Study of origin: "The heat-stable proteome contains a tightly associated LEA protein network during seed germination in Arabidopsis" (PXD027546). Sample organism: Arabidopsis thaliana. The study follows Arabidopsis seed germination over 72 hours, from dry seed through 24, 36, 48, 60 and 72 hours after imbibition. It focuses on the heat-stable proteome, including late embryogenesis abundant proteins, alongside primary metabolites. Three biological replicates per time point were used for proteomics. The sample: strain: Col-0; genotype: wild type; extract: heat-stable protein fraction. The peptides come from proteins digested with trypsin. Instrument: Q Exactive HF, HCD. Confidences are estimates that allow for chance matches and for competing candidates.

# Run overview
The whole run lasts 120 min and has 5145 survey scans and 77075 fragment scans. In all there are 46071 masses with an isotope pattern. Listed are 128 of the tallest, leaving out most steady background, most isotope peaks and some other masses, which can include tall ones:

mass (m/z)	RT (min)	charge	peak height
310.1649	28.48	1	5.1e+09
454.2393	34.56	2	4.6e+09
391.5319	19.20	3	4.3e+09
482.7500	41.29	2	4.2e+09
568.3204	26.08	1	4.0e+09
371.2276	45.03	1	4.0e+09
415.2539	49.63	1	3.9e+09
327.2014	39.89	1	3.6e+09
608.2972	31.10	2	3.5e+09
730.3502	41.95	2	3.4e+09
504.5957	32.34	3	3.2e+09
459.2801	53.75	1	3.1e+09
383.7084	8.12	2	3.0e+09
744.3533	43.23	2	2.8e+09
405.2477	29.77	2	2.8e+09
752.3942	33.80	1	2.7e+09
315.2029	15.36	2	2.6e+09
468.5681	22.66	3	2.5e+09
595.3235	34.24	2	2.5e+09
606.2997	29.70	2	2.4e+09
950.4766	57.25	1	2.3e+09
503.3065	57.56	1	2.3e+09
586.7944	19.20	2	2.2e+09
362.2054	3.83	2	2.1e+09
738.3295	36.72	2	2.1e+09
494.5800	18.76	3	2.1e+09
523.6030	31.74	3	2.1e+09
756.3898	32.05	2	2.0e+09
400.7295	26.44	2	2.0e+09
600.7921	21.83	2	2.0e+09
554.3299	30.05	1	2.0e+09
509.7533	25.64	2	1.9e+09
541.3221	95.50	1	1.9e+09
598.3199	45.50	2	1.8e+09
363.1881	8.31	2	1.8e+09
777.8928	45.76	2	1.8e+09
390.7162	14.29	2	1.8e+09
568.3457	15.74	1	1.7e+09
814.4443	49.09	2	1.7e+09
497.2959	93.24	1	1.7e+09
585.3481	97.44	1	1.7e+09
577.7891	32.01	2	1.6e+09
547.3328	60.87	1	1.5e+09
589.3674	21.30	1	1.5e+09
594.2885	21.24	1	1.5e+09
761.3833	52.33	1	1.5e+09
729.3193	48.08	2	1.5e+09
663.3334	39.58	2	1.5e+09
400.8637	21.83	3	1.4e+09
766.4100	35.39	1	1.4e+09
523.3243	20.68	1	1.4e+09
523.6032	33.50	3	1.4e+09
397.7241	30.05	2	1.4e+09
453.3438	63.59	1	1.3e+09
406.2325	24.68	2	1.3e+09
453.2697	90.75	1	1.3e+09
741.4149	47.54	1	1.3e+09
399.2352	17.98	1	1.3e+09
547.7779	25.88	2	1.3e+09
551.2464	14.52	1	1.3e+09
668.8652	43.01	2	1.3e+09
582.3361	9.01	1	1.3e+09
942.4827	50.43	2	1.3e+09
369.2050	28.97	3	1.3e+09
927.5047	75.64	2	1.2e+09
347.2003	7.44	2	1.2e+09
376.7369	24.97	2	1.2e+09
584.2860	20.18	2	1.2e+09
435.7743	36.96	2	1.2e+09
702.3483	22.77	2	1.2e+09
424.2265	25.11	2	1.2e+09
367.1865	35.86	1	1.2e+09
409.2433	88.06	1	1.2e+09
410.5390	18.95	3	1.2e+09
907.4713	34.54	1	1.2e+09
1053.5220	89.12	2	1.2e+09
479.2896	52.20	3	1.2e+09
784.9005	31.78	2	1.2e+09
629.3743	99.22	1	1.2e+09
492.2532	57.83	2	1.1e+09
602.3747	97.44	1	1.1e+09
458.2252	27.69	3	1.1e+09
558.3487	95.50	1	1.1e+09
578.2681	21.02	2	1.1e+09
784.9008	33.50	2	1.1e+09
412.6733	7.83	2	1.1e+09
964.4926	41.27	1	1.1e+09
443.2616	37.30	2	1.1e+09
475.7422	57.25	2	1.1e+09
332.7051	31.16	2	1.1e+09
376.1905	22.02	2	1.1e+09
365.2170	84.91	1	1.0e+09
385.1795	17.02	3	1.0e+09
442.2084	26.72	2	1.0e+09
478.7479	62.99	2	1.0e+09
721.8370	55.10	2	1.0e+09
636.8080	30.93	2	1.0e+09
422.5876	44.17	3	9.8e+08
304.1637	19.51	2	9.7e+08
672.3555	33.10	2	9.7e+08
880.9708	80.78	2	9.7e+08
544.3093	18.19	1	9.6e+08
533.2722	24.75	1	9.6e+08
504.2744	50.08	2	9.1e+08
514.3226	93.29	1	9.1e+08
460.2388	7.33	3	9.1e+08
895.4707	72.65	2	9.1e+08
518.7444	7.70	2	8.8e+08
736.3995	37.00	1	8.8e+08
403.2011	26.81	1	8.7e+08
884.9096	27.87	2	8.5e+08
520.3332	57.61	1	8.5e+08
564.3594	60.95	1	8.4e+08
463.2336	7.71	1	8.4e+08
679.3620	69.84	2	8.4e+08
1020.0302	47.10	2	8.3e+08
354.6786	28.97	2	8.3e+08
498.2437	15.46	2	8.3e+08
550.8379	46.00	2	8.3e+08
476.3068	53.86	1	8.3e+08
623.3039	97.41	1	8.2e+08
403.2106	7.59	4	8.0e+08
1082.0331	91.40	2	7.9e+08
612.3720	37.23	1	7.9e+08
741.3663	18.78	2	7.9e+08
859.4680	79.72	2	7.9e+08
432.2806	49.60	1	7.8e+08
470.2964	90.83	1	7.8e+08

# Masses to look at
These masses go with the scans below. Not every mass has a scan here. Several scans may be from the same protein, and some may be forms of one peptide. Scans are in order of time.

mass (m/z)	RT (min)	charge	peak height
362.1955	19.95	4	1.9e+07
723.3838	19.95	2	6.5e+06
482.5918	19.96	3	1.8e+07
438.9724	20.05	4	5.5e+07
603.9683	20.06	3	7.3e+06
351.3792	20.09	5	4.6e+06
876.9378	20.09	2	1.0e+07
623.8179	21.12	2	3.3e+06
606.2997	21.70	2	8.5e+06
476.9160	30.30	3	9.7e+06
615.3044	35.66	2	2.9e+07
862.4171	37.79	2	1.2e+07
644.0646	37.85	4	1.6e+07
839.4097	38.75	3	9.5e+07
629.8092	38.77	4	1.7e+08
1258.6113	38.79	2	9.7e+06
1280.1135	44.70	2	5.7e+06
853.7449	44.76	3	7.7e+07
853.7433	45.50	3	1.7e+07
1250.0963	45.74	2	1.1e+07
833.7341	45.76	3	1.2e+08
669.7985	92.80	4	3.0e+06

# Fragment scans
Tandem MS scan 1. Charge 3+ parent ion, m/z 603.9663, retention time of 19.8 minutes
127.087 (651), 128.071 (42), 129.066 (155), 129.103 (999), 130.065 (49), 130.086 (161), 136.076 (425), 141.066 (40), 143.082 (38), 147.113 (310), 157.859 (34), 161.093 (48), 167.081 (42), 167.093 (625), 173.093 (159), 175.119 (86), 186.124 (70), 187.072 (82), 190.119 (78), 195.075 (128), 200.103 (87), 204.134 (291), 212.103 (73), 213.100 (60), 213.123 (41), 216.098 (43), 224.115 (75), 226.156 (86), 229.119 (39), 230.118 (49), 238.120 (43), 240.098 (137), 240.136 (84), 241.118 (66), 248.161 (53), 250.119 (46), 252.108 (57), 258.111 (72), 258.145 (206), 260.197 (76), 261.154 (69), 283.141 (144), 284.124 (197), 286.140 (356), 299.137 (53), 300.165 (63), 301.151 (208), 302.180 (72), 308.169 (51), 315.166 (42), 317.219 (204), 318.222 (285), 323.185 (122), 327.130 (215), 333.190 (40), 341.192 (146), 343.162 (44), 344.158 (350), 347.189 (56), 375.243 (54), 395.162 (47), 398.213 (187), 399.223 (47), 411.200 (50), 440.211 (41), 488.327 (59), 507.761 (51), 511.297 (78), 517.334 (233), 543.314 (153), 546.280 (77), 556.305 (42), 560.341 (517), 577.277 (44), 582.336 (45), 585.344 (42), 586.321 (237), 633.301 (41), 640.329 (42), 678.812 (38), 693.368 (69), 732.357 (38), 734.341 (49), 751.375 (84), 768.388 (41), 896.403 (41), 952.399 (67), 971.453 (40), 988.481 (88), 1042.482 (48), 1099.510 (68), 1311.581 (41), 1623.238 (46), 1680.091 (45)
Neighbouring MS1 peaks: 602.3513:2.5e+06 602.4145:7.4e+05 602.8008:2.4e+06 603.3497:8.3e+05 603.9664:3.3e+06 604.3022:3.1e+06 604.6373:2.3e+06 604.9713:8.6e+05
First choice: KEQLGHEGYQEIGH[+57.0215]K (favoured)
Annotated peaks: y1-H2O = 129.10 | y1-NH3 = 130.09 | imm. Y = 136.08 | y1 = 147.11 | b2-H2O = 240.14 | b2-NH3 = 241.12 | b2 = 258.15 | int(LGH) = 308.17 | y2 = 341.19 | b6^2+ = 347.19 | y3 = 398.21 | b8^2+ = 440.21 | y4 = 511.30 | b5 = 556.31 | b10-NH3^2+ = 577.28 | y5 = 640.33 | b6 = 693.37 | y6-NH3 = 751.38 | y6 = 768.39 | y8-NH3 = 971.45 | y8 = 988.48 | b9 = 1042.48 | y9-H2O = 1099.51

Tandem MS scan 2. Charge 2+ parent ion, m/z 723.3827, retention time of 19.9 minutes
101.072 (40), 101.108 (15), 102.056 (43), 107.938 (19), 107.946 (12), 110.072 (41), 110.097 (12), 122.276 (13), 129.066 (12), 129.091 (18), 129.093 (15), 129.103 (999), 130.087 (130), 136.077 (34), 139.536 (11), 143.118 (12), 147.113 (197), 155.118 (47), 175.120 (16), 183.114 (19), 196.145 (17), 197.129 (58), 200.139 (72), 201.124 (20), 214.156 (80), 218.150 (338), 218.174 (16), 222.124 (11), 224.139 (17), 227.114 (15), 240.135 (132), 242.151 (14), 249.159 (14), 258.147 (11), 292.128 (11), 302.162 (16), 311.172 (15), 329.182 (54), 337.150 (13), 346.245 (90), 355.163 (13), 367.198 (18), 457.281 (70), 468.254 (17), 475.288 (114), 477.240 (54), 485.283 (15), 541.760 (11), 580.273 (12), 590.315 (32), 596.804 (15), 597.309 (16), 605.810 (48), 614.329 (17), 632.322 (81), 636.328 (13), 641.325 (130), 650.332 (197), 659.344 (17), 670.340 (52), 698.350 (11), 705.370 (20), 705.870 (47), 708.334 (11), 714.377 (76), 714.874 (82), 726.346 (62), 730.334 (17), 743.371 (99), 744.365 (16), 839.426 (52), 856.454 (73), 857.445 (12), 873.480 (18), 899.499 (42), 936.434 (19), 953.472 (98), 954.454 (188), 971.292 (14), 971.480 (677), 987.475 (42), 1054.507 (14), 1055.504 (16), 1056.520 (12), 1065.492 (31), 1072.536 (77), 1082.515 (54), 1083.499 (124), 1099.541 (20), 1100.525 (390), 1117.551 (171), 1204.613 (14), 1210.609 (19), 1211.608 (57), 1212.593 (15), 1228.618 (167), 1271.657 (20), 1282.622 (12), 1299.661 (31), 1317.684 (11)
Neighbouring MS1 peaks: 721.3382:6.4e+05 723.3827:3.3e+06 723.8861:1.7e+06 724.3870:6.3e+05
First choice: QLSREELDEKAK (secure)
Annotated peaks: a1 = 101.07 | imm. K = 101.11 | imm. E = 102.06 | y1-H2O = 129.10 | y1-NH3 = 130.09 | y1 = 147.11 | y2-H2O = 200.14 | y2-NH3 = 201.12 | a2 = 214.16 | y2 = 218.15 | b2-H2O = 224.14 | int(EK-H2O) = 240.14 | b2 = 242.15 | int(EK) = 258.15 | b3-H2O = 311.17 | b3 = 329.18 | y3 = 346.25 | y4-H2O = 457.28 | b4-NH3 = 468.25 | y4 = 475.29 | b8-H2O^2+ = 477.24 | b4 = 485.28 | b9-H2O^2+ = 541.76 | y5 = 590.32 | b10-H2O^2+ = 605.81 | b5 = 614.33 | b11-H2O^2+ = 641.33 | b11^2+ = 650.33 | precursor-H2O^2+ = 714.38 | precursor-NH3^2+ = 714.87 | b6-NH3 = 726.35 | b6 = 743.37 | b7-NH3 = 839.43 | b7 = 856.45 | b8-H2O = 953.47 | b8-NH3 = 954.45 | b8 = 971.48 | a9 = 1072.54 | b9-H2O = 1082.52 | b9-NH3 = 1083.50 | b9 = 1100.53 | y10 = 1204.61 | b10-H2O = 1210.61 | b10 = 1228.62 | a11 = 1271.66 | b11-NH3 = 1282.62 | b11 = 1299.66

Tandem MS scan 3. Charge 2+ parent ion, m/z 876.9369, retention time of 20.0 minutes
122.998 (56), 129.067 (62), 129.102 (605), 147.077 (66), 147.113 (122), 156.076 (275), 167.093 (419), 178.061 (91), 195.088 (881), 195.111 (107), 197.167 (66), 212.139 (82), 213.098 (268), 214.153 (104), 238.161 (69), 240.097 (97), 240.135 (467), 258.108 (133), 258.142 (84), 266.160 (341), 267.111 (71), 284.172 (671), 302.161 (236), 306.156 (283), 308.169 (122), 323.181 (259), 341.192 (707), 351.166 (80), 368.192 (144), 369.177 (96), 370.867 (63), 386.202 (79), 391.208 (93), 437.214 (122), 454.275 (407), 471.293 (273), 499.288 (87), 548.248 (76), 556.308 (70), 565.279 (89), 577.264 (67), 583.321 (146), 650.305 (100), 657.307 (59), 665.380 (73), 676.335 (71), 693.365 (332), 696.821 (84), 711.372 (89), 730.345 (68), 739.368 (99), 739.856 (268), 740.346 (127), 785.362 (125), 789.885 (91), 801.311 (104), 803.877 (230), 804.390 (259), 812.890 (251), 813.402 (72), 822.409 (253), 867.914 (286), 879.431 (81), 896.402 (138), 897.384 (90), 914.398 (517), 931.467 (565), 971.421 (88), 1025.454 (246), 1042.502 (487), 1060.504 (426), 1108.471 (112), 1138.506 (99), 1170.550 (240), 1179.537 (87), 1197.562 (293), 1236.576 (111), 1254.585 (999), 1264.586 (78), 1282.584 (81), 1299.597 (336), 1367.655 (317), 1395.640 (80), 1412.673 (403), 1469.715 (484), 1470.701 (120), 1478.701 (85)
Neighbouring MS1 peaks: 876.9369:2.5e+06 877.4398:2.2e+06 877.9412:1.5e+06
First choice: KEQLGHEGYQEIGHK (secure)
Annotated peaks: y1-H2O = 129.10 | y1 = 147.11 | int(GH-CO) = 167.09 | int(GH) = 195.09 | int(EQ-H2O) = 240.10 | b2-H2O = 240.14 | int(EQ) = 258.11 | b2 = 258.14 | y2-H2O = 266.16 | int(HE) = 267.11 | y2 = 284.17 | int(LGH) = 308.17 | y3-H2O = 323.18 | y3 = 341.19 | b3-H2O = 368.19 | b3-NH3 = 369.18 | b3 = 386.20 | int(LGHE) = 437.21 | y4 = 454.28 | a4 = 471.29 | b4 = 499.29 | b5 = 556.31 | b10-NH3^2+ = 577.26 | y5 = 583.32 | b11^2+ = 650.31 | b6-NH3 = 676.34 | b6 = 693.37 | y6 = 711.37 | y13-H2O^2+ = 739.37 | y13-NH3^2+ = 739.86 | b14^2+ = 803.88 | b7-H2O = 804.39 | y14^2+ = 812.89 | b7 = 822.41 | b8 = 879.43 | y8 = 931.47 | b9-NH3 = 1025.45 | b9 = 1042.50 | y9 = 1060.50 | b10 = 1170.55 | y10-H2O = 1179.54 | y10 = 1197.56 | y11-H2O = 1236.58 | y11 = 1254.59 | b11-NH3 = 1282.58 | b11 = 1299.60 | y12 = 1367.66 | b12-NH3 = 1395.64 | b12 = 1412.67 | b13 = 1469.72 | y13-NH3 = 1478.70

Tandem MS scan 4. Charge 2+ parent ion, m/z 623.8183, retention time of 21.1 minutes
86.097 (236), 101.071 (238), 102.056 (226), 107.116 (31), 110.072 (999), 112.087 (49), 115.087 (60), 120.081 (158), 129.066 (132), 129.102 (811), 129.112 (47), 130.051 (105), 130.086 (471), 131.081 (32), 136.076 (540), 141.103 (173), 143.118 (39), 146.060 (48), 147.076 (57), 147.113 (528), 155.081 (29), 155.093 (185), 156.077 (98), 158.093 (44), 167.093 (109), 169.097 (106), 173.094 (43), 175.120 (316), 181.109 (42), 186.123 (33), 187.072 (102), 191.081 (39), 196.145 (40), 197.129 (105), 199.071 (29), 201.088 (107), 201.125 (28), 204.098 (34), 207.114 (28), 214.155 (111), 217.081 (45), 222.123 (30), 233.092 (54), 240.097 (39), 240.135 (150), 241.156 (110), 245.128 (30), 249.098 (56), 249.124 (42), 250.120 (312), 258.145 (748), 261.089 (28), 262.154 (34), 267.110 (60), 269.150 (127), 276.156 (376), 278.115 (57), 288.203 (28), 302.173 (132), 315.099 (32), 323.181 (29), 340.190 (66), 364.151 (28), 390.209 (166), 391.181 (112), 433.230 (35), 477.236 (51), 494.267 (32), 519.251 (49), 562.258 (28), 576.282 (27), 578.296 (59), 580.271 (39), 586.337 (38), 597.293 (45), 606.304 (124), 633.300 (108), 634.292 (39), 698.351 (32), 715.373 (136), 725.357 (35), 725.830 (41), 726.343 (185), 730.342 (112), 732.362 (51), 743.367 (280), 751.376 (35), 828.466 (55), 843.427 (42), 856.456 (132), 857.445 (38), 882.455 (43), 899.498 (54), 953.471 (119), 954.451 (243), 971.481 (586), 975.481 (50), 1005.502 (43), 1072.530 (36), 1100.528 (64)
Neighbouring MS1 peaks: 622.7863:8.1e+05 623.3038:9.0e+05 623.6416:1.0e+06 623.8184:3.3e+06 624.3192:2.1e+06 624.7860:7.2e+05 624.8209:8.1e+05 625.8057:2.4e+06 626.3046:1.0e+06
Relative to scan 2, this peptide measures about 199.13 Da lighter. The peaks in common include that scan's b6, b7, b8, b9 and y1. Moved by the same mass: that scan's y4 to 276.16 (y2 here), y5 to 391.18 (y3 here), y10 to 1005.50 (y8 here).
First choice: QLSREELDEK (secure)
Annotated peaks: imm. L/I = 86.10 | a1 = 101.07 | imm. E = 102.06 | imm. R-NH3 = 112.09 | y1-H2O = 129.10 | imm. R = 129.11 | y1-NH3 = 130.09 | y1 = 147.11 | a2 = 214.16 | y2-H2O = 258.15 | y2 = 276.16 | y3 = 391.18 | b8-H2O^2+ = 477.24 | b5-NH3 = 597.29 | y5 = 633.30 | a6 = 715.37 | b6-H2O = 725.36 | b6-NH3 = 726.34 | b6 = 743.37 | b7 = 856.46 | b8-H2O = 953.47 | b8-NH3 = 954.45 | b8 = 971.48 | y8 = 1005.50 | a9 = 1072.53 | b9 = 1100.53

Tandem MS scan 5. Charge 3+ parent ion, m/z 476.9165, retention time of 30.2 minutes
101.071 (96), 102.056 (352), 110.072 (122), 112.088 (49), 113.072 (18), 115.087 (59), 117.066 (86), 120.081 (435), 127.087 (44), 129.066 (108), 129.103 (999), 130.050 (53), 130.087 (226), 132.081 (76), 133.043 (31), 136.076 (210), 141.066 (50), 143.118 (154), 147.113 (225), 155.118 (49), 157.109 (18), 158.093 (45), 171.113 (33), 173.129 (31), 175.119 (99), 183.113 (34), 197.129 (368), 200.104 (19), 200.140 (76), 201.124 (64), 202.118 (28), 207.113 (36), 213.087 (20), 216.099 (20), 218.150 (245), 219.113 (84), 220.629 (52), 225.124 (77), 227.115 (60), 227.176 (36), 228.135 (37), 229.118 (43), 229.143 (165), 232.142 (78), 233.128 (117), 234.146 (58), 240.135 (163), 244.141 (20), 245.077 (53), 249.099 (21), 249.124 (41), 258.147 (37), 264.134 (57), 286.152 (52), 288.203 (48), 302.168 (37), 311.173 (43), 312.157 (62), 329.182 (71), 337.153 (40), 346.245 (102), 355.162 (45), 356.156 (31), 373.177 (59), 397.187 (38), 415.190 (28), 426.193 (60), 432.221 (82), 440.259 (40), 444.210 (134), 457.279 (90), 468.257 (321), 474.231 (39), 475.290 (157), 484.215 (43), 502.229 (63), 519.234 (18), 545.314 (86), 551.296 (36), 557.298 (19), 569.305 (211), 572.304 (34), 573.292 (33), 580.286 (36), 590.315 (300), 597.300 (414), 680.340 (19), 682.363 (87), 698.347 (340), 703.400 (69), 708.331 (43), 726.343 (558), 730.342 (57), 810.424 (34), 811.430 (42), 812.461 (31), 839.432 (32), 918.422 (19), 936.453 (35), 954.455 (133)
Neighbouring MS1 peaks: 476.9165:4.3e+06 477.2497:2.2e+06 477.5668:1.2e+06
Relative to scan 2, this peptide measures about 17.02 Da lighter. Shared peaks include that scan's y1, y2, y3, y4 and y5. Moved by the same mass: that scan's b2 to 225.12, b3 to 312.16, b4 to 468.26, b5 to 597.30, b6 to 726.34.
First choice: [-17.0265]-QLSREELDEKAK (secure)
Annotated peaks: imm. Q = 101.07 | imm. E = 102.06 | imm. R-NH3 = 112.09 | y1-H2O = 129.10 | y1-NH3 = 130.09 | y1 = 147.11 | a2 = 197.13 | y2-H2O = 200.14 | y2-NH3 = 201.12 | b2-H2O = 207.11 | y2 = 218.15 | b2 = 225.12 | y4-H2O^2+ = 229.14 | int(EKA-H2O) = 311.17 | b3 = 312.16 | int(EKA) = 329.18 | y3 = 346.25 | b6-NH3^2+ = 355.16 | a4 = 440.26 | int(DEKA) = 444.21 | y4-H2O = 457.28 | b4 = 468.26 | y4 = 475.29 | int(SREE) = 502.23 | a5 = 569.31 | y5-H2O = 572.30 | y5-NH3 = 573.29 | y5 = 590.32 | b5 = 597.30 | a6 = 698.35 | y6 = 703.40 | b6-H2O = 708.33 | b6 = 726.34 | a7 = 811.43 | b7 = 839.43 | b8 = 954.46

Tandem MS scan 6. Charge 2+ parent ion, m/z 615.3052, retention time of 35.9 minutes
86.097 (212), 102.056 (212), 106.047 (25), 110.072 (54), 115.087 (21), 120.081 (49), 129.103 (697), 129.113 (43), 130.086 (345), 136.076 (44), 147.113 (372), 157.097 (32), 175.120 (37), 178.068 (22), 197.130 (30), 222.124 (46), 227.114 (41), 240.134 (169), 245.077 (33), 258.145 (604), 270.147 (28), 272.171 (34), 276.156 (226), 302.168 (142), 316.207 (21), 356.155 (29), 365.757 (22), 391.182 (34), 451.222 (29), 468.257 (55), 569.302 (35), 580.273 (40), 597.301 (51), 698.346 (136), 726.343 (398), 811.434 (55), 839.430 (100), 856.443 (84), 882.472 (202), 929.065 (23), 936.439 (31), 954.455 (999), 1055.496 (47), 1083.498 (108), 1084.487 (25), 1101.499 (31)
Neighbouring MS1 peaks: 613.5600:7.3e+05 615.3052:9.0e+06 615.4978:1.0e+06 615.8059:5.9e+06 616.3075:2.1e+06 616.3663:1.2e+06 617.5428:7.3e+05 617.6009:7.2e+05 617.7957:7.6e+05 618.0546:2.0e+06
Compared with scan 4, this peptide measures about 17.03 Da lighter. Shared peaks include that scan's y1, y2 and y3. Moved by the same mass: that scan's b6 to 726.34, b7 to 839.43, b8 to 954.46, b9 to 1083.50.
First choice: [-17.0265]-QLSREELDEK (secure)
Annotated peaks: imm. L/I = 86.10 | imm. E = 102.06 | y1-H2O = 129.10 | imm. R = 129.11 | y1-NH3 = 130.09 | y1 = 147.11 | a2 = 197.13 | int(DE) = 245.08 | y2-H2O = 258.15 | y2 = 276.16 | y3 = 391.18 | b4 = 468.26 | a5 = 569.30 | b5-NH3 = 580.27 | b5 = 597.30 | a6 = 698.35 | b6 = 726.34 | a7 = 811.43 | b7 = 839.43 | b8-H2O = 936.44 | b8 = 954.46 | a9 = 1055.50 | b9 = 1083.50

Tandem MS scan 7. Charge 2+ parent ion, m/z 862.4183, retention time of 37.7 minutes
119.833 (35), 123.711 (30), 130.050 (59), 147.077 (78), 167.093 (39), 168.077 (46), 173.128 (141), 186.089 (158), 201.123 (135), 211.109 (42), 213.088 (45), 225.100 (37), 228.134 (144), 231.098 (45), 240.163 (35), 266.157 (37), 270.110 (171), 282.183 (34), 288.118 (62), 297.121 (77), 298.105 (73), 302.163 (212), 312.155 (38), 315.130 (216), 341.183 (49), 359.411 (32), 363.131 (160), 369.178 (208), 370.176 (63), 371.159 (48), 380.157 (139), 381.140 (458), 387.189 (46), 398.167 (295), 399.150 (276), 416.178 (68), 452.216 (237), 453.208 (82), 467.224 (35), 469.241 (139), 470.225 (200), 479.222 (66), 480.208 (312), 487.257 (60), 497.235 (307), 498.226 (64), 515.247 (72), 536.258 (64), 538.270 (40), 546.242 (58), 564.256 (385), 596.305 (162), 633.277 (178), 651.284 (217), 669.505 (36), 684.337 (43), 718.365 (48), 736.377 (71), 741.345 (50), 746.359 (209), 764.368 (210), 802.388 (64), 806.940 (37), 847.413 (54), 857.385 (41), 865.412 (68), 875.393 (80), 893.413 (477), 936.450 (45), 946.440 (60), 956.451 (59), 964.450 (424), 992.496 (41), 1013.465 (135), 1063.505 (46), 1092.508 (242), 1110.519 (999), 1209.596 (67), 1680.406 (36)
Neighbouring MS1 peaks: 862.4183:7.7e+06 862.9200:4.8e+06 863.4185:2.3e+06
First choice: QGETVVPGGTGGHSLEAQ (secure)
Annotated peaks: y1-NH3 = 130.05 | y1 = 147.08 | b2-H2O = 168.08 | b2 = 186.09 | int(GET-H2O) = 270.11 | int(GET) = 288.12 | b3-H2O = 297.12 | b3-NH3 = 298.11 | b3 = 315.13 | int(GETV) = 387.19 | b4-H2O = 398.17 | b4-NH3 = 399.15 | b4 = 416.18 | int(HSLE) = 467.22 | b5-H2O = 497.24 | b5-NH3 = 498.23 | b5 = 515.25 | b6-H2O = 596.31 | y6 = 684.34 | y7 = 741.35 | y10 = 956.45 | y11 = 1013.47 | y12-H2O = 1092.51 | y12 = 1110.52 | y13 = 1209.60

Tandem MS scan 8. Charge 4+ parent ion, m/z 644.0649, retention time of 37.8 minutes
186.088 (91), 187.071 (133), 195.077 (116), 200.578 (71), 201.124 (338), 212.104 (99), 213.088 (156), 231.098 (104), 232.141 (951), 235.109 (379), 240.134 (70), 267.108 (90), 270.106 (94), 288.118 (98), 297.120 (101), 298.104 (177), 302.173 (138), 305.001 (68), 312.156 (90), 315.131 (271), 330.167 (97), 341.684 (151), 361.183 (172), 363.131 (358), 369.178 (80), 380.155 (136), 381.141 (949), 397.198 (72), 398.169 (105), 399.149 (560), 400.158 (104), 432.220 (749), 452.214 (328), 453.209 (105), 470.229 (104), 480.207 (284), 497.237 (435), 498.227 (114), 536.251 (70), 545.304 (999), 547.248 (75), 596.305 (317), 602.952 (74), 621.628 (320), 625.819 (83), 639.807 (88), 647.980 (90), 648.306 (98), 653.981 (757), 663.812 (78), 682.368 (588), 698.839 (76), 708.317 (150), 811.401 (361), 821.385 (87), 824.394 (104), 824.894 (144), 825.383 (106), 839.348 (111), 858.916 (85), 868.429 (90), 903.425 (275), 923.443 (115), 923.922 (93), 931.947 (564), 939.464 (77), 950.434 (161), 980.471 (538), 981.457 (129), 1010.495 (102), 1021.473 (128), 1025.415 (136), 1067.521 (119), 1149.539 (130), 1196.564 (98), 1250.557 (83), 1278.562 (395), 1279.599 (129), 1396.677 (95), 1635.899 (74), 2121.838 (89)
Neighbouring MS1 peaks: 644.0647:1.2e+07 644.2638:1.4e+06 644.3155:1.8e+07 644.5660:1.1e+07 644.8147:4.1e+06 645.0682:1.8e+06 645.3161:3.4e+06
First choice: QGETVVPGGTGGHSLE[+57.0215]AQEHLAEGR (favoured)
Annotated peaks: b2 = 186.09 | int(GE) = 187.07 | int(TV) = 201.12 | int(PGG) = 212.10 | int(ET-H2O) = 213.09 | int(ET) = 231.10 | y2 = 232.14 | int(EH) = 267.11 | int(GET-H2O) = 270.11 | int(GET) = 288.12 | b3-H2O = 297.12 | b3-NH3 = 298.10 | int(ETV-H2O) = 312.16 | b3 = 315.13 | int(ETV) = 330.17 | y6^2+ = 341.68 | y3 = 361.18 | y7-H2O^2+ = 397.20 | b4-H2O = 398.17 | b4-NH3 = 399.15 | y4 = 432.22 | y8^2+ = 470.23 | b5-H2O = 497.24 | b5-NH3 = 498.23 | y5 = 545.30 | b6-H2O = 596.31 | y18^3+ = 621.63 | precursor-NH3^4+ = 639.81 | y19^3+ = 653.98 | y6 = 682.37 | y12^2+ = 698.84 | y7 = 811.40 | y15^2+ = 824.39 | y15^2+ isotope = 824.89 | y17^2+ = 903.43 | y18-NH3^2+ = 923.44 | y18^2+ = 931.95 | y8 = 939.46 | y19^2+ = 980.47 | y9 = 1010.50 | y20-NH3^2+ = 1021.47 | y10 = 1196.56 | y12 = 1396.68

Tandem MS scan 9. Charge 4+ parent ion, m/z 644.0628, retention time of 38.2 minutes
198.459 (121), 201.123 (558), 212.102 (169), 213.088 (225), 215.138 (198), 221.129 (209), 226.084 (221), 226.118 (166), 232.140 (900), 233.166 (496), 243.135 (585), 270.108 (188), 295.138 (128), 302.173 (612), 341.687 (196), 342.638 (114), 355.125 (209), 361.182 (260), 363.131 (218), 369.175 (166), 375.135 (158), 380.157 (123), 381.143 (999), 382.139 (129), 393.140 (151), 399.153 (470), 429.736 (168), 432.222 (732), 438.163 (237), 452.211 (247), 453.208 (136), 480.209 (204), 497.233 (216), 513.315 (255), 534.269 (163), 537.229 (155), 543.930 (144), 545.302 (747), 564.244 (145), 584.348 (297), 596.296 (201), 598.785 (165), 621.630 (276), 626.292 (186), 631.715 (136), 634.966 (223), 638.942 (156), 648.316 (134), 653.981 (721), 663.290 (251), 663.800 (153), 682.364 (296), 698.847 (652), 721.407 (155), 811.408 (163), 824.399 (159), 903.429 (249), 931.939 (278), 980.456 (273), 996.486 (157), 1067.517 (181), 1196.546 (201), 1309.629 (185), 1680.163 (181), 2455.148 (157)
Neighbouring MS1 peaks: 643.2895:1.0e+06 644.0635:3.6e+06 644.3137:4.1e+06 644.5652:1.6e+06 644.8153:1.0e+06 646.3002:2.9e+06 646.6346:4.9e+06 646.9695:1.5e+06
First choice: QGETVVPGGTGGHSLEAQE[+57.0215]HLAEGR (uncertain)
Annotated peaks: int(TV) = 201.12 | int(PGG) = 212.10 | int(LE-CO) = 215.14 | y2 = 232.14 | int(LE) = 243.14 | y6^2+ = 341.69 | y3 = 361.18 | b4-NH3 = 399.15 | y4 = 432.22 | b5-H2O = 497.23 | y9^2+ = 534.27 | y5 = 545.30 | b6-H2O = 596.30 | y10^2+ = 598.79 | y18^3+ = 621.63 | y19^3+ = 653.98 | y6 = 682.36 | y12^2+ = 698.85 | y15^2+ = 824.40 | y17^2+ = 903.43 | y18^2+ = 931.94 | y19^2+ = 980.46 | y8 = 996.49 | y9 = 1067.52 | y10 = 1196.55 | y11 = 1309.63

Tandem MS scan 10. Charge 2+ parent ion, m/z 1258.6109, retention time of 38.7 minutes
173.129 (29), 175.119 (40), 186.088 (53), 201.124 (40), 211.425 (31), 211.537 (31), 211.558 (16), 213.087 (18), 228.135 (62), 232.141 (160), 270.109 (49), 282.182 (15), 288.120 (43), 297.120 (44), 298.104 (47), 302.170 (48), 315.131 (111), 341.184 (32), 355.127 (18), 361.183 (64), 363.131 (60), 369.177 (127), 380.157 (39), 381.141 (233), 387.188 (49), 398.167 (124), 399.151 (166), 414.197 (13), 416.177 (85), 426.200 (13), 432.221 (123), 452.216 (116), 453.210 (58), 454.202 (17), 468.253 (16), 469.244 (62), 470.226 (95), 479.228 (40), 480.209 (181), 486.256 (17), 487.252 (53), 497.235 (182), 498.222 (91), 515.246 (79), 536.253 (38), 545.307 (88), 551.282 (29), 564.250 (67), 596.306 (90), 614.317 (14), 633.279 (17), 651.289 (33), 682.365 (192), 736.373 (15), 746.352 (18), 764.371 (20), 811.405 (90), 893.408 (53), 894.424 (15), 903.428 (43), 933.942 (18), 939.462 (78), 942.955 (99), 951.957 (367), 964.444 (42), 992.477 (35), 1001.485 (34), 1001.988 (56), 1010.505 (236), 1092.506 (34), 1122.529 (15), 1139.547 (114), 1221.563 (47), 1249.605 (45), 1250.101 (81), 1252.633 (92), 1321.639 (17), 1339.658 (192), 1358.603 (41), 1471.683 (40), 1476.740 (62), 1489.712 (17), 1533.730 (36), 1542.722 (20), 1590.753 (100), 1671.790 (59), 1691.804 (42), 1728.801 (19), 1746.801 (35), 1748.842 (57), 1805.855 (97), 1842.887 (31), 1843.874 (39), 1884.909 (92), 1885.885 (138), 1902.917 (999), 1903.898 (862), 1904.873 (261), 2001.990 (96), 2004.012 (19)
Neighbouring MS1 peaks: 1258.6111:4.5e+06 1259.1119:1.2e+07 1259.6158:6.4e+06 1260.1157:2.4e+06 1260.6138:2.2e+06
Compared with scan 7, this peptide measures about 792.39 Da heavier. Recurring here: scan 7's b2, b3, b4 and b5. Moved by the same mass: scan 7's y1 to 939.46 (y8 here), y6 to 1476.74 (y13 here), y7 to 1533.73 (y14 here), y10 to 1748.84 (y17 here), y11 to 1805.86 (y18 here).
First choice: QGETVVPGGTGGHSLEAQEHLAEGR (secure)
Annotated peaks: int(TV-CO) = 173.13 | y1 = 175.12 | b2 = 186.09 | int(TV) = 201.12 | y2 = 232.14 | int(GET-H2O) = 270.11 | int(GET) = 288.12 | b3-H2O = 297.12 | b3-NH3 = 298.10 | b3 = 315.13 | y3 = 361.18 | int(GETV) = 387.19 | b4-H2O = 398.17 | b4-NH3 = 399.15 | b4 = 416.18 | y4 = 432.22 | a5 = 487.25 | b5-H2O = 497.24 | b5-NH3 = 498.22 | b5 = 515.25 | y5 = 545.31 | b6-H2O = 596.31 | b6 = 614.32 | y6 = 682.37 | y7 = 811.41 | y18-H2O^2+ = 894.42 | y18^2+ = 903.43 | y8 = 939.46 | y19-H2O^2+ = 942.96 | y19^2+ = 951.96 | y9-H2O = 992.48 | y20^2+ = 1001.49 | y20^2+ isotope = 1001.99 | y9 = 1010.51 | y10-NH3 = 1122.53 | y10 = 1139.55 | precursor-H2O^2+ = 1249.61 | precursor-NH3^2+ = 1250.10 | y11 = 1252.63 | y12-H2O = 1321.64 | y12 = 1339.66 | y13 = 1476.74 | b16-NH3 = 1489.71 | y14 = 1533.73 | y15 = 1590.75 | y16 = 1691.80 | y17 = 1748.84 | y18 = 1805.86 | y19-H2O = 1884.91 | y19-NH3 = 1885.89 | y19 = 1902.92 | y20 = 2001.99

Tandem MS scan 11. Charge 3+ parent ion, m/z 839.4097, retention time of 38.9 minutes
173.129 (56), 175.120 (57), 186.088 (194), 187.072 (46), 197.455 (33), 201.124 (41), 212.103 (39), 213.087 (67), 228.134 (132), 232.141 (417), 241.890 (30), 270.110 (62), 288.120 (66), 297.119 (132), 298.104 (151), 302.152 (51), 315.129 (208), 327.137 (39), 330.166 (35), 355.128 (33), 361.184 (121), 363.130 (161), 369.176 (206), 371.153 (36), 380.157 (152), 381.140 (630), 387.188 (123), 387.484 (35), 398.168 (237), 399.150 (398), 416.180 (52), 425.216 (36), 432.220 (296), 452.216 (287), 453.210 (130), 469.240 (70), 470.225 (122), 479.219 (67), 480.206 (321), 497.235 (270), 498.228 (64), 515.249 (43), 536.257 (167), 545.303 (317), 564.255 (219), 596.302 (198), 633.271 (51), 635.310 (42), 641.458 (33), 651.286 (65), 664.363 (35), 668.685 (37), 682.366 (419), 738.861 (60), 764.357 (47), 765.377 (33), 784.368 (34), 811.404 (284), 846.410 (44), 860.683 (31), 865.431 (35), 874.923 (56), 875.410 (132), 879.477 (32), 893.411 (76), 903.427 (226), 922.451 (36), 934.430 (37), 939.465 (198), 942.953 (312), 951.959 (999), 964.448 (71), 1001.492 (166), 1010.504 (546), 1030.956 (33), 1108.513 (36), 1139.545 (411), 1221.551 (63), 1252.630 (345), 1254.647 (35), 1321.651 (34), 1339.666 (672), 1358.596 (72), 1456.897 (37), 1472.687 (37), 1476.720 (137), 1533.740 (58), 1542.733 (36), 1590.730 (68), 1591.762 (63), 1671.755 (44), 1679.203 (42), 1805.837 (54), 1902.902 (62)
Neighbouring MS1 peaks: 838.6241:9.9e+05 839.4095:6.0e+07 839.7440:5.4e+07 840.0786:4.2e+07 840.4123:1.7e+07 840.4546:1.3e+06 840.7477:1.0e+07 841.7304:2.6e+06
The same neutral mass as scan 10, in a different charge state and at about the same time. Recurring here: that scan's y12, y13, y14, y18, y18^2+, y19, y19^2+ and y20^2+.
First choice: QGETVVPGGTGGHSLEAQEHLAEGR (secure)
Annotated peaks: int(TV-CO) = 173.13 | y1 = 175.12 | b2 = 186.09 | int(GE) = 187.07 | int(TV) = 201.12 | int(PGG) = 212.10 | y2 = 232.14 | int(GET-H2O) = 270.11 | int(GET) = 288.12 | b3-H2O = 297.12 | b3-NH3 = 298.10 | b3 = 315.13 | int(ETV) = 330.17 | y3 = 361.18 | int(GETV) = 387.19 | b4-H2O = 398.17 | b4-NH3 = 399.15 | b4 = 416.18 | y4 = 432.22 | b5-H2O = 497.24 | b5-NH3 = 498.23 | b5 = 515.25 | y5 = 545.30 | b6-H2O = 596.30 | y6-H2O = 664.36 | y6 = 682.37 | y13^2+ = 738.86 | y7 = 811.40 | y16^2+ = 846.41 | y17^2+ = 874.92 | y18^2+ = 903.43 | y8-NH3 = 922.45 | y8 = 939.47 | y19-H2O^2+ = 942.95 | y19^2+ = 951.96 | y20^2+ = 1001.49 | y9 = 1010.50 | y10 = 1139.55 | y11 = 1252.63 | y12-H2O = 1321.65 | y12 = 1339.67 | y13 = 1476.72 | y14 = 1533.74 | y18 = 1805.84 | y19 = 1902.90

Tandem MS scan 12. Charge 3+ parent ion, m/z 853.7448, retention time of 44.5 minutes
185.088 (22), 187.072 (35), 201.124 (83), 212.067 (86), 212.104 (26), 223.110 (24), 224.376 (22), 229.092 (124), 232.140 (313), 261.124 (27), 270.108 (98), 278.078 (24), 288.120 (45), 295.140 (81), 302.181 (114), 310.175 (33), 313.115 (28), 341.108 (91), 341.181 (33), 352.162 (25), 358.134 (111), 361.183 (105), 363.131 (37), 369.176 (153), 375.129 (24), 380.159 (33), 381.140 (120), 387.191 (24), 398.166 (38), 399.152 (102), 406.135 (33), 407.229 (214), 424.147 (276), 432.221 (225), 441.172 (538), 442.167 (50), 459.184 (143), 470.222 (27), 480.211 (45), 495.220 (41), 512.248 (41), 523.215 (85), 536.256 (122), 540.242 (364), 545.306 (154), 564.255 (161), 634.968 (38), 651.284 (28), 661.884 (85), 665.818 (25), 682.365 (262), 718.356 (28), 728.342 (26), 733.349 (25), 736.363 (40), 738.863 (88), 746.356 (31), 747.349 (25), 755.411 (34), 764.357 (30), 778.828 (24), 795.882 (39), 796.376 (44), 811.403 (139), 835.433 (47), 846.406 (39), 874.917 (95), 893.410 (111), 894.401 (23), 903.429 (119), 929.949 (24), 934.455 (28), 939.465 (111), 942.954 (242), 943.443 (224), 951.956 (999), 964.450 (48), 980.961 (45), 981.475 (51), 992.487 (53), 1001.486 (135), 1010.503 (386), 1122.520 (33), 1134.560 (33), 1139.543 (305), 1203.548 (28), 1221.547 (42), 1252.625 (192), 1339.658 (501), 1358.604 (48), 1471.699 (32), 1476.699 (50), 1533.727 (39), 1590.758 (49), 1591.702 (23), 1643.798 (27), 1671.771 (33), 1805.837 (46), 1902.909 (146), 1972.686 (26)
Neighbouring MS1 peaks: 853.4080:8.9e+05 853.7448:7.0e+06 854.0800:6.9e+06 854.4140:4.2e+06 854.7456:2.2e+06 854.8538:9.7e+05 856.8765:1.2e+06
Against scan 11, this peptide measures about 43.01 Da heavier. Shared peaks include that scan's y13^2+, y14, y16^2+, y18, y18^2+, y19, y19^2+ and y20^2+. Moved by the same mass: that scan's b2 to 229.09, b3 to 358.13, b4 to 459.18.
First choice: [+43.0058]-QGETVVPGGTGGHSLEAQEHLAEGR (probable)
Annotated peaks: int(GE) = 187.07 | int(TV) = 201.12 | b2-NH3 = 212.07 | int(PGG) = 212.10 | b2 = 229.09 | y2 = 232.14 | int(GET-H2O) = 270.11 | int(GET) = 288.12 | b3-NH3 = 341.11 | b3 = 358.13 | y3 = 361.18 | y4 = 432.22 | b4-H2O = 441.17 | b4 = 459.18 | b5-H2O = 540.24 | y5 = 545.31 | y6 = 682.37 | b7-H2O = 736.36 | y13^2+ = 738.86 | y15^2+ = 795.88 | b8 = 811.40 | y16^2+ = 846.41 | b18^2+ = 874.92 | y18^2+ = 903.43 | y8 = 939.47 | y19-H2O^2+ = 942.95 | y19-NH3^2+ = 943.44 | y19^2+ = 951.96 | y9-H2O = 992.49 | y20^2+ = 1001.49 | y9 = 1010.50 | y10-NH3 = 1122.52 | y10 = 1139.54 | b13-NH3 = 1203.55 | y11 = 1252.63 | y12 = 1339.66 | y13 = 1476.70 | y14 = 1533.73 | y15 = 1590.76 | y18 = 1805.84 | y19 = 1902.91

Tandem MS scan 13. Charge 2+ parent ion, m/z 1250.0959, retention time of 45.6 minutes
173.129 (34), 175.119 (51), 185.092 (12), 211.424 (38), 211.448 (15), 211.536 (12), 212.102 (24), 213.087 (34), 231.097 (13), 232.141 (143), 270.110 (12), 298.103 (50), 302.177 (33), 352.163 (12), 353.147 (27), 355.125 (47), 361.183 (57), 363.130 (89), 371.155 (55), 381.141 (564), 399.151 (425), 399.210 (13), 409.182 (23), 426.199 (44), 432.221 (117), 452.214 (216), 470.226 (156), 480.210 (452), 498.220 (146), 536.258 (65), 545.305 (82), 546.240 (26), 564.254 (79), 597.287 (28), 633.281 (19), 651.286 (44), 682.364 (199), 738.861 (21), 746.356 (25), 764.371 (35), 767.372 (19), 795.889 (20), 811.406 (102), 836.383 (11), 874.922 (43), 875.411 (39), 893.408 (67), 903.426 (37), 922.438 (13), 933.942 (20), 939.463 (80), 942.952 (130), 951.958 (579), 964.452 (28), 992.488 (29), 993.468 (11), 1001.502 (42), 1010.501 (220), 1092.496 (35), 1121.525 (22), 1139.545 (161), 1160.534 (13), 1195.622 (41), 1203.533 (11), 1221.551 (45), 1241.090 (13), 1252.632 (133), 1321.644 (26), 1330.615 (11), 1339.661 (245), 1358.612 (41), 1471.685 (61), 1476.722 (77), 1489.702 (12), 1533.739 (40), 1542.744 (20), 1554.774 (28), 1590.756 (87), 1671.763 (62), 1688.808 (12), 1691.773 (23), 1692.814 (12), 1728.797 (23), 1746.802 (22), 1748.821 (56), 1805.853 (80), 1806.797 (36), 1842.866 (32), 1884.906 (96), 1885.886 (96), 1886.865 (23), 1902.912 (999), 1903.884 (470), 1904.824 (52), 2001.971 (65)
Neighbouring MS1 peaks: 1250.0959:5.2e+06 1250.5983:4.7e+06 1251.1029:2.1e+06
Against scan 10, the neutral mass is about 17.03 Da lighter. The peaks in common include scan 10's y14, y15, y17, y18, y18^2+, y19, y19^2+ and y20. Shifted by that mass: that scan's b3 to 298.10, b4 to 399.15, b5 to 498.22, b6 to 597.29.
First choice: [-17.0265]-QGETVVPGGTGGHSLEAQEHLAEGR (secure)
Annotated peaks: y1 = 175.12 | int(PGG) = 212.10 | int(ET-H2O) = 213.09 | int(ET) = 231.10 | y2 = 232.14 | a3 = 270.11 | b3 = 298.10 | y3 = 361.18 | a4 = 371.16 | b4-H2O = 381.14 | b4 = 399.15 | y4 = 432.22 | a5 = 470.23 | b5-H2O = 480.21 | b5 = 498.22 | y5 = 545.31 | b6 = 597.29 | y6 = 682.36 | y13^2+ = 738.86 | y14^2+ = 767.37 | y15^2+ = 795.89 | y7 = 811.41 | b18-NH3^2+ = 836.38 | y17^2+ = 874.92 | y18^2+ = 903.43 | y8-NH3 = 922.44 | y8 = 939.46 | y19-H2O^2+ = 942.95 | y19^2+ = 951.96 | y9-H2O = 992.49 | y9-NH3 = 993.47 | y9 = 1010.50 | y10-H2O = 1121.53 | y10 = 1139.55 | b13 = 1160.53 | precursor-H2O^2+ = 1241.09 | y11 = 1252.63 | y12-H2O = 1321.64 | y12 = 1339.66 | b16-H2O = 1471.69 | y13 = 1476.72 | b16 = 1489.70 | y14 = 1533.74 | y15 = 1590.76 | b18-NH3 = 1671.76 | y17 = 1748.82 | y18 = 1805.85 | y19-H2O = 1884.91 | y19-NH3 = 1885.89 | y19 = 1902.91 | y20 = 2001.97

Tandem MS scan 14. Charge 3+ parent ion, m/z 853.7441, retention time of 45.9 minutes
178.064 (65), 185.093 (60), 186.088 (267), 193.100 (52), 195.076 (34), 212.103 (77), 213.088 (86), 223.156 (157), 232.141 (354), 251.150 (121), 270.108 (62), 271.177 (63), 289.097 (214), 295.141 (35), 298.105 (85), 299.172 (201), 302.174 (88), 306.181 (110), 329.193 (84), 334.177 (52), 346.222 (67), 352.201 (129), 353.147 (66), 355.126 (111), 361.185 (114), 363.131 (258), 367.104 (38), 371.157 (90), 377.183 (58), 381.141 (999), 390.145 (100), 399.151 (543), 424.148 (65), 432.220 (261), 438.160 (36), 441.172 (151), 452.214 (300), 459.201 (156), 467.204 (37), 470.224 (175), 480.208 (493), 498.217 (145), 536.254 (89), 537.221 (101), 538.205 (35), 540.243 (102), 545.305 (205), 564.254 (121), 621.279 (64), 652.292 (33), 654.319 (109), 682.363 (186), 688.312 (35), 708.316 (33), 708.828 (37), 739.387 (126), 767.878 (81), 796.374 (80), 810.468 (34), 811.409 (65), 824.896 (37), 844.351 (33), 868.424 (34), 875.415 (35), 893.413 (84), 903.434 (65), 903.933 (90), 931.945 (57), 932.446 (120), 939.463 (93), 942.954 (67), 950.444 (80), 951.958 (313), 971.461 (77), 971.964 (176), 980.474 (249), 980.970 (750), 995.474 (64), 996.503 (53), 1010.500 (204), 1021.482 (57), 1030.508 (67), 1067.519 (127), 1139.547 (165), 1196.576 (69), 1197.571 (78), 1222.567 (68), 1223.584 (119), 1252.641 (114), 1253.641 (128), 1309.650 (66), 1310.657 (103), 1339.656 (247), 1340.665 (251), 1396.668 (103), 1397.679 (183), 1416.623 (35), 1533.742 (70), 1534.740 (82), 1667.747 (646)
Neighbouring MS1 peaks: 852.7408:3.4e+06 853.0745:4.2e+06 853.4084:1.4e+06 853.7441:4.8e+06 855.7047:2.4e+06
The same precursor as scan 12. Shared peaks include scan 12's y8, y9, y10, y11, y12, y14, y18^2+ and y19^2+.
First choice: [+43.0058]-QGETVVPGGTGGHSLEAQEHLAEGR (uncertain)
Annotated peaks: int(PGG) = 212.10 | y2 = 232.14 | y3 = 361.19 | y4 = 432.22 | b4-H2O = 441.17 | b5-H2O = 540.24 | y5 = 545.31 | y6 = 682.36 | b8 = 811.41 | b9 = 868.42 | y18^2+ = 903.43 | y18^2+ isotope = 903.93 | y8 = 939.46 | y19-H2O^2+ = 942.95 | y19^2+ = 951.96 | y9 = 1010.50 | y10 = 1139.55 | y11 = 1252.64 | y11 isotope = 1253.64 | y12 = 1339.66 | y12 isotope = 1340.67 | y14 = 1533.74 | y14 isotope = 1534.74

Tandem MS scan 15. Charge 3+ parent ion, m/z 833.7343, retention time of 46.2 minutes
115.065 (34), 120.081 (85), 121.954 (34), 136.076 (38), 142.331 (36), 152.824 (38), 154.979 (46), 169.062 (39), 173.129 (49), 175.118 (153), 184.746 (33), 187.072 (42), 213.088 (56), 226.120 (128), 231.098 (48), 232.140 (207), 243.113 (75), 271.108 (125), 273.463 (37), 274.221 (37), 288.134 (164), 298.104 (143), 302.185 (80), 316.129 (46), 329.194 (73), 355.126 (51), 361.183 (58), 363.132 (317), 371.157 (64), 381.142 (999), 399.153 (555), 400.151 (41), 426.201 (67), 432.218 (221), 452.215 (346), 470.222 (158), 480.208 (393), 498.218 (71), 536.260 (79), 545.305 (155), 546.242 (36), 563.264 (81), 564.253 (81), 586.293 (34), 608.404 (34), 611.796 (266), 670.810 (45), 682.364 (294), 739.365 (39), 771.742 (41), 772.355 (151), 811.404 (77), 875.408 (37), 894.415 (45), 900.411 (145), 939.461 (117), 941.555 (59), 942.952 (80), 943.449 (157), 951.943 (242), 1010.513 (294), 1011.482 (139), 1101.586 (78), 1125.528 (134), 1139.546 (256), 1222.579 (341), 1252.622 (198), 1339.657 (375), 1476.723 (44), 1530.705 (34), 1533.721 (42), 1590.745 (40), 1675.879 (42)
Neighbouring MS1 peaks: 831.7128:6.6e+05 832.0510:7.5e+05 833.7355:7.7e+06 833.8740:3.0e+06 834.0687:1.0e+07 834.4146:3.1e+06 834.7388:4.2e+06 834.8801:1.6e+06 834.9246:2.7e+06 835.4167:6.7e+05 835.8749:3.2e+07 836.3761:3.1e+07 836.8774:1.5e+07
Same neutral mass as scan 13, in a different charge state. Shared peaks include scan 13's y9, y10, y11, y12, y13, y14, y15 and y19^2+.
First choice: [-17.0265]-QGETVVPGGTGGHSLEAQEHLAEGR (secure)
Annotated peaks: b2 = 169.06 | y1 = 175.12 | int(GE) = 187.07 | int(ET-H2O) = 213.09 | int(ET) = 231.10 | y2 = 232.14 | b3 = 298.10 | y3 = 361.18 | a4 = 371.16 | b4-H2O = 381.14 | b4 = 399.15 | y4 = 432.22 | a5 = 470.22 | b5-H2O = 480.21 | b5 = 498.22 | y5 = 545.31 | y6 = 682.36 | b17-NH3^2+ = 772.36 | y7 = 811.40 | y18-H2O^2+ = 894.42 | b19-H2O^2+ = 900.41 | y8 = 939.46 | y19-H2O^2+ = 942.95 | y19-NH3^2+ = 943.45 | y19^2+ = 951.94 | y9 = 1010.51 | b23-H2O^2+ = 1125.53 | y10 = 1139.55 | y11 = 1252.62 | y12 = 1339.66 | y13 = 1476.72 | y14 = 1533.72 | y15 = 1590.75

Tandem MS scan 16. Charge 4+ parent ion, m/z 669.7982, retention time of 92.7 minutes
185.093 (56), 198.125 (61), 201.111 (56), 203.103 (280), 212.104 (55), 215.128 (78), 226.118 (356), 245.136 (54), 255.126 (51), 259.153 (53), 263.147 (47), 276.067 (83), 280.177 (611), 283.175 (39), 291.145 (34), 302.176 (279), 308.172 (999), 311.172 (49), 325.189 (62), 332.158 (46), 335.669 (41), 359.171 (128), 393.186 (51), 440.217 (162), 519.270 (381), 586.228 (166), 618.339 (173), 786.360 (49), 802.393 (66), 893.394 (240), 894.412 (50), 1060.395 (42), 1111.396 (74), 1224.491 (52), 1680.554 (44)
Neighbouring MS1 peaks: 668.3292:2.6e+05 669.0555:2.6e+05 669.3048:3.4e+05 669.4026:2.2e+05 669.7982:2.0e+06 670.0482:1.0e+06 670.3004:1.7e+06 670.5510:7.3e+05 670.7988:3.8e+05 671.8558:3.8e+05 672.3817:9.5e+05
First choice: no reliable match

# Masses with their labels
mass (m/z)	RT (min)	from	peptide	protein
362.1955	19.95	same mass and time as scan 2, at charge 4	QLSREELDEKAK	EM1
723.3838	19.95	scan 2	QLSREELDEKAK	EM1
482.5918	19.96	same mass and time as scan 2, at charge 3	QLSREELDEKAK	EM1
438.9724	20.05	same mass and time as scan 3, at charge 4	KEQLGHEGYQEIGHK	EM1
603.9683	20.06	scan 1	KEQLGHEGYQEIGH[+57.0215]K (uncertain)	EM1, if the peptide is right
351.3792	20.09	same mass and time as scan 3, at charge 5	KEQLGHEGYQEIGHK	EM1
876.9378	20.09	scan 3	KEQLGHEGYQEIGHK	EM1
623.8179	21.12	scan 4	QLSREELDEK	EM1
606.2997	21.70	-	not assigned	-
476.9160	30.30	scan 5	[-17.0265]-QLSREELDEKAK	EM1
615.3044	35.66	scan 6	[-17.0265]-QLSREELDEK	EM1
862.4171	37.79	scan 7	QGETVVPGGTGGHSLEAQ	EM1
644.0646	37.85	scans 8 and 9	QGETVVPGGTGGHSLE[+57.0215]AQEHLAEGR (uncertain)	EM1, if the peptide is right
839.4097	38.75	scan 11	QGETVVPGGTGGHSLEAQEHLAEGR	EM1
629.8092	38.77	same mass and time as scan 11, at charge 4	QGETVVPGGTGGHSLEAQEHLAEGR	EM1
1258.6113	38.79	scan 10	QGETVVPGGTGGHSLEAQEHLAEGR	EM1
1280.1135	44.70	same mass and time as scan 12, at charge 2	[+43.0058]-QGETVVPGGTGGHSLEAQEHLAEGR	EM1
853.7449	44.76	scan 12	[+43.0058]-QGETVVPGGTGGHSLEAQEHLAEGR	EM1
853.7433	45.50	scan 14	[+43.0058]-QGETVVPGGTGGHSLEAQEHLAEGR (uncertain)	EM1, if the peptide is right
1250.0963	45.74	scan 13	[-17.0265]-QGETVVPGGTGGHSLEAQEHLAEGR	EM1
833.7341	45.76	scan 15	[-17.0265]-QGETVVPGGTGGHSLEAQEHLAEGR	EM1
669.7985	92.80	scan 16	not assigned	-

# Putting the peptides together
- Scans 2, 3, 4, 5, 6, 7, 10, 11, 12, 13 and 15: 5 peptides of Em-like protein GEA1 (EM1, Q07187). These scans cover residues 5-41 and 49-63 of its 152 residues. Scans 1, 8, 9 and 14 may belong here too.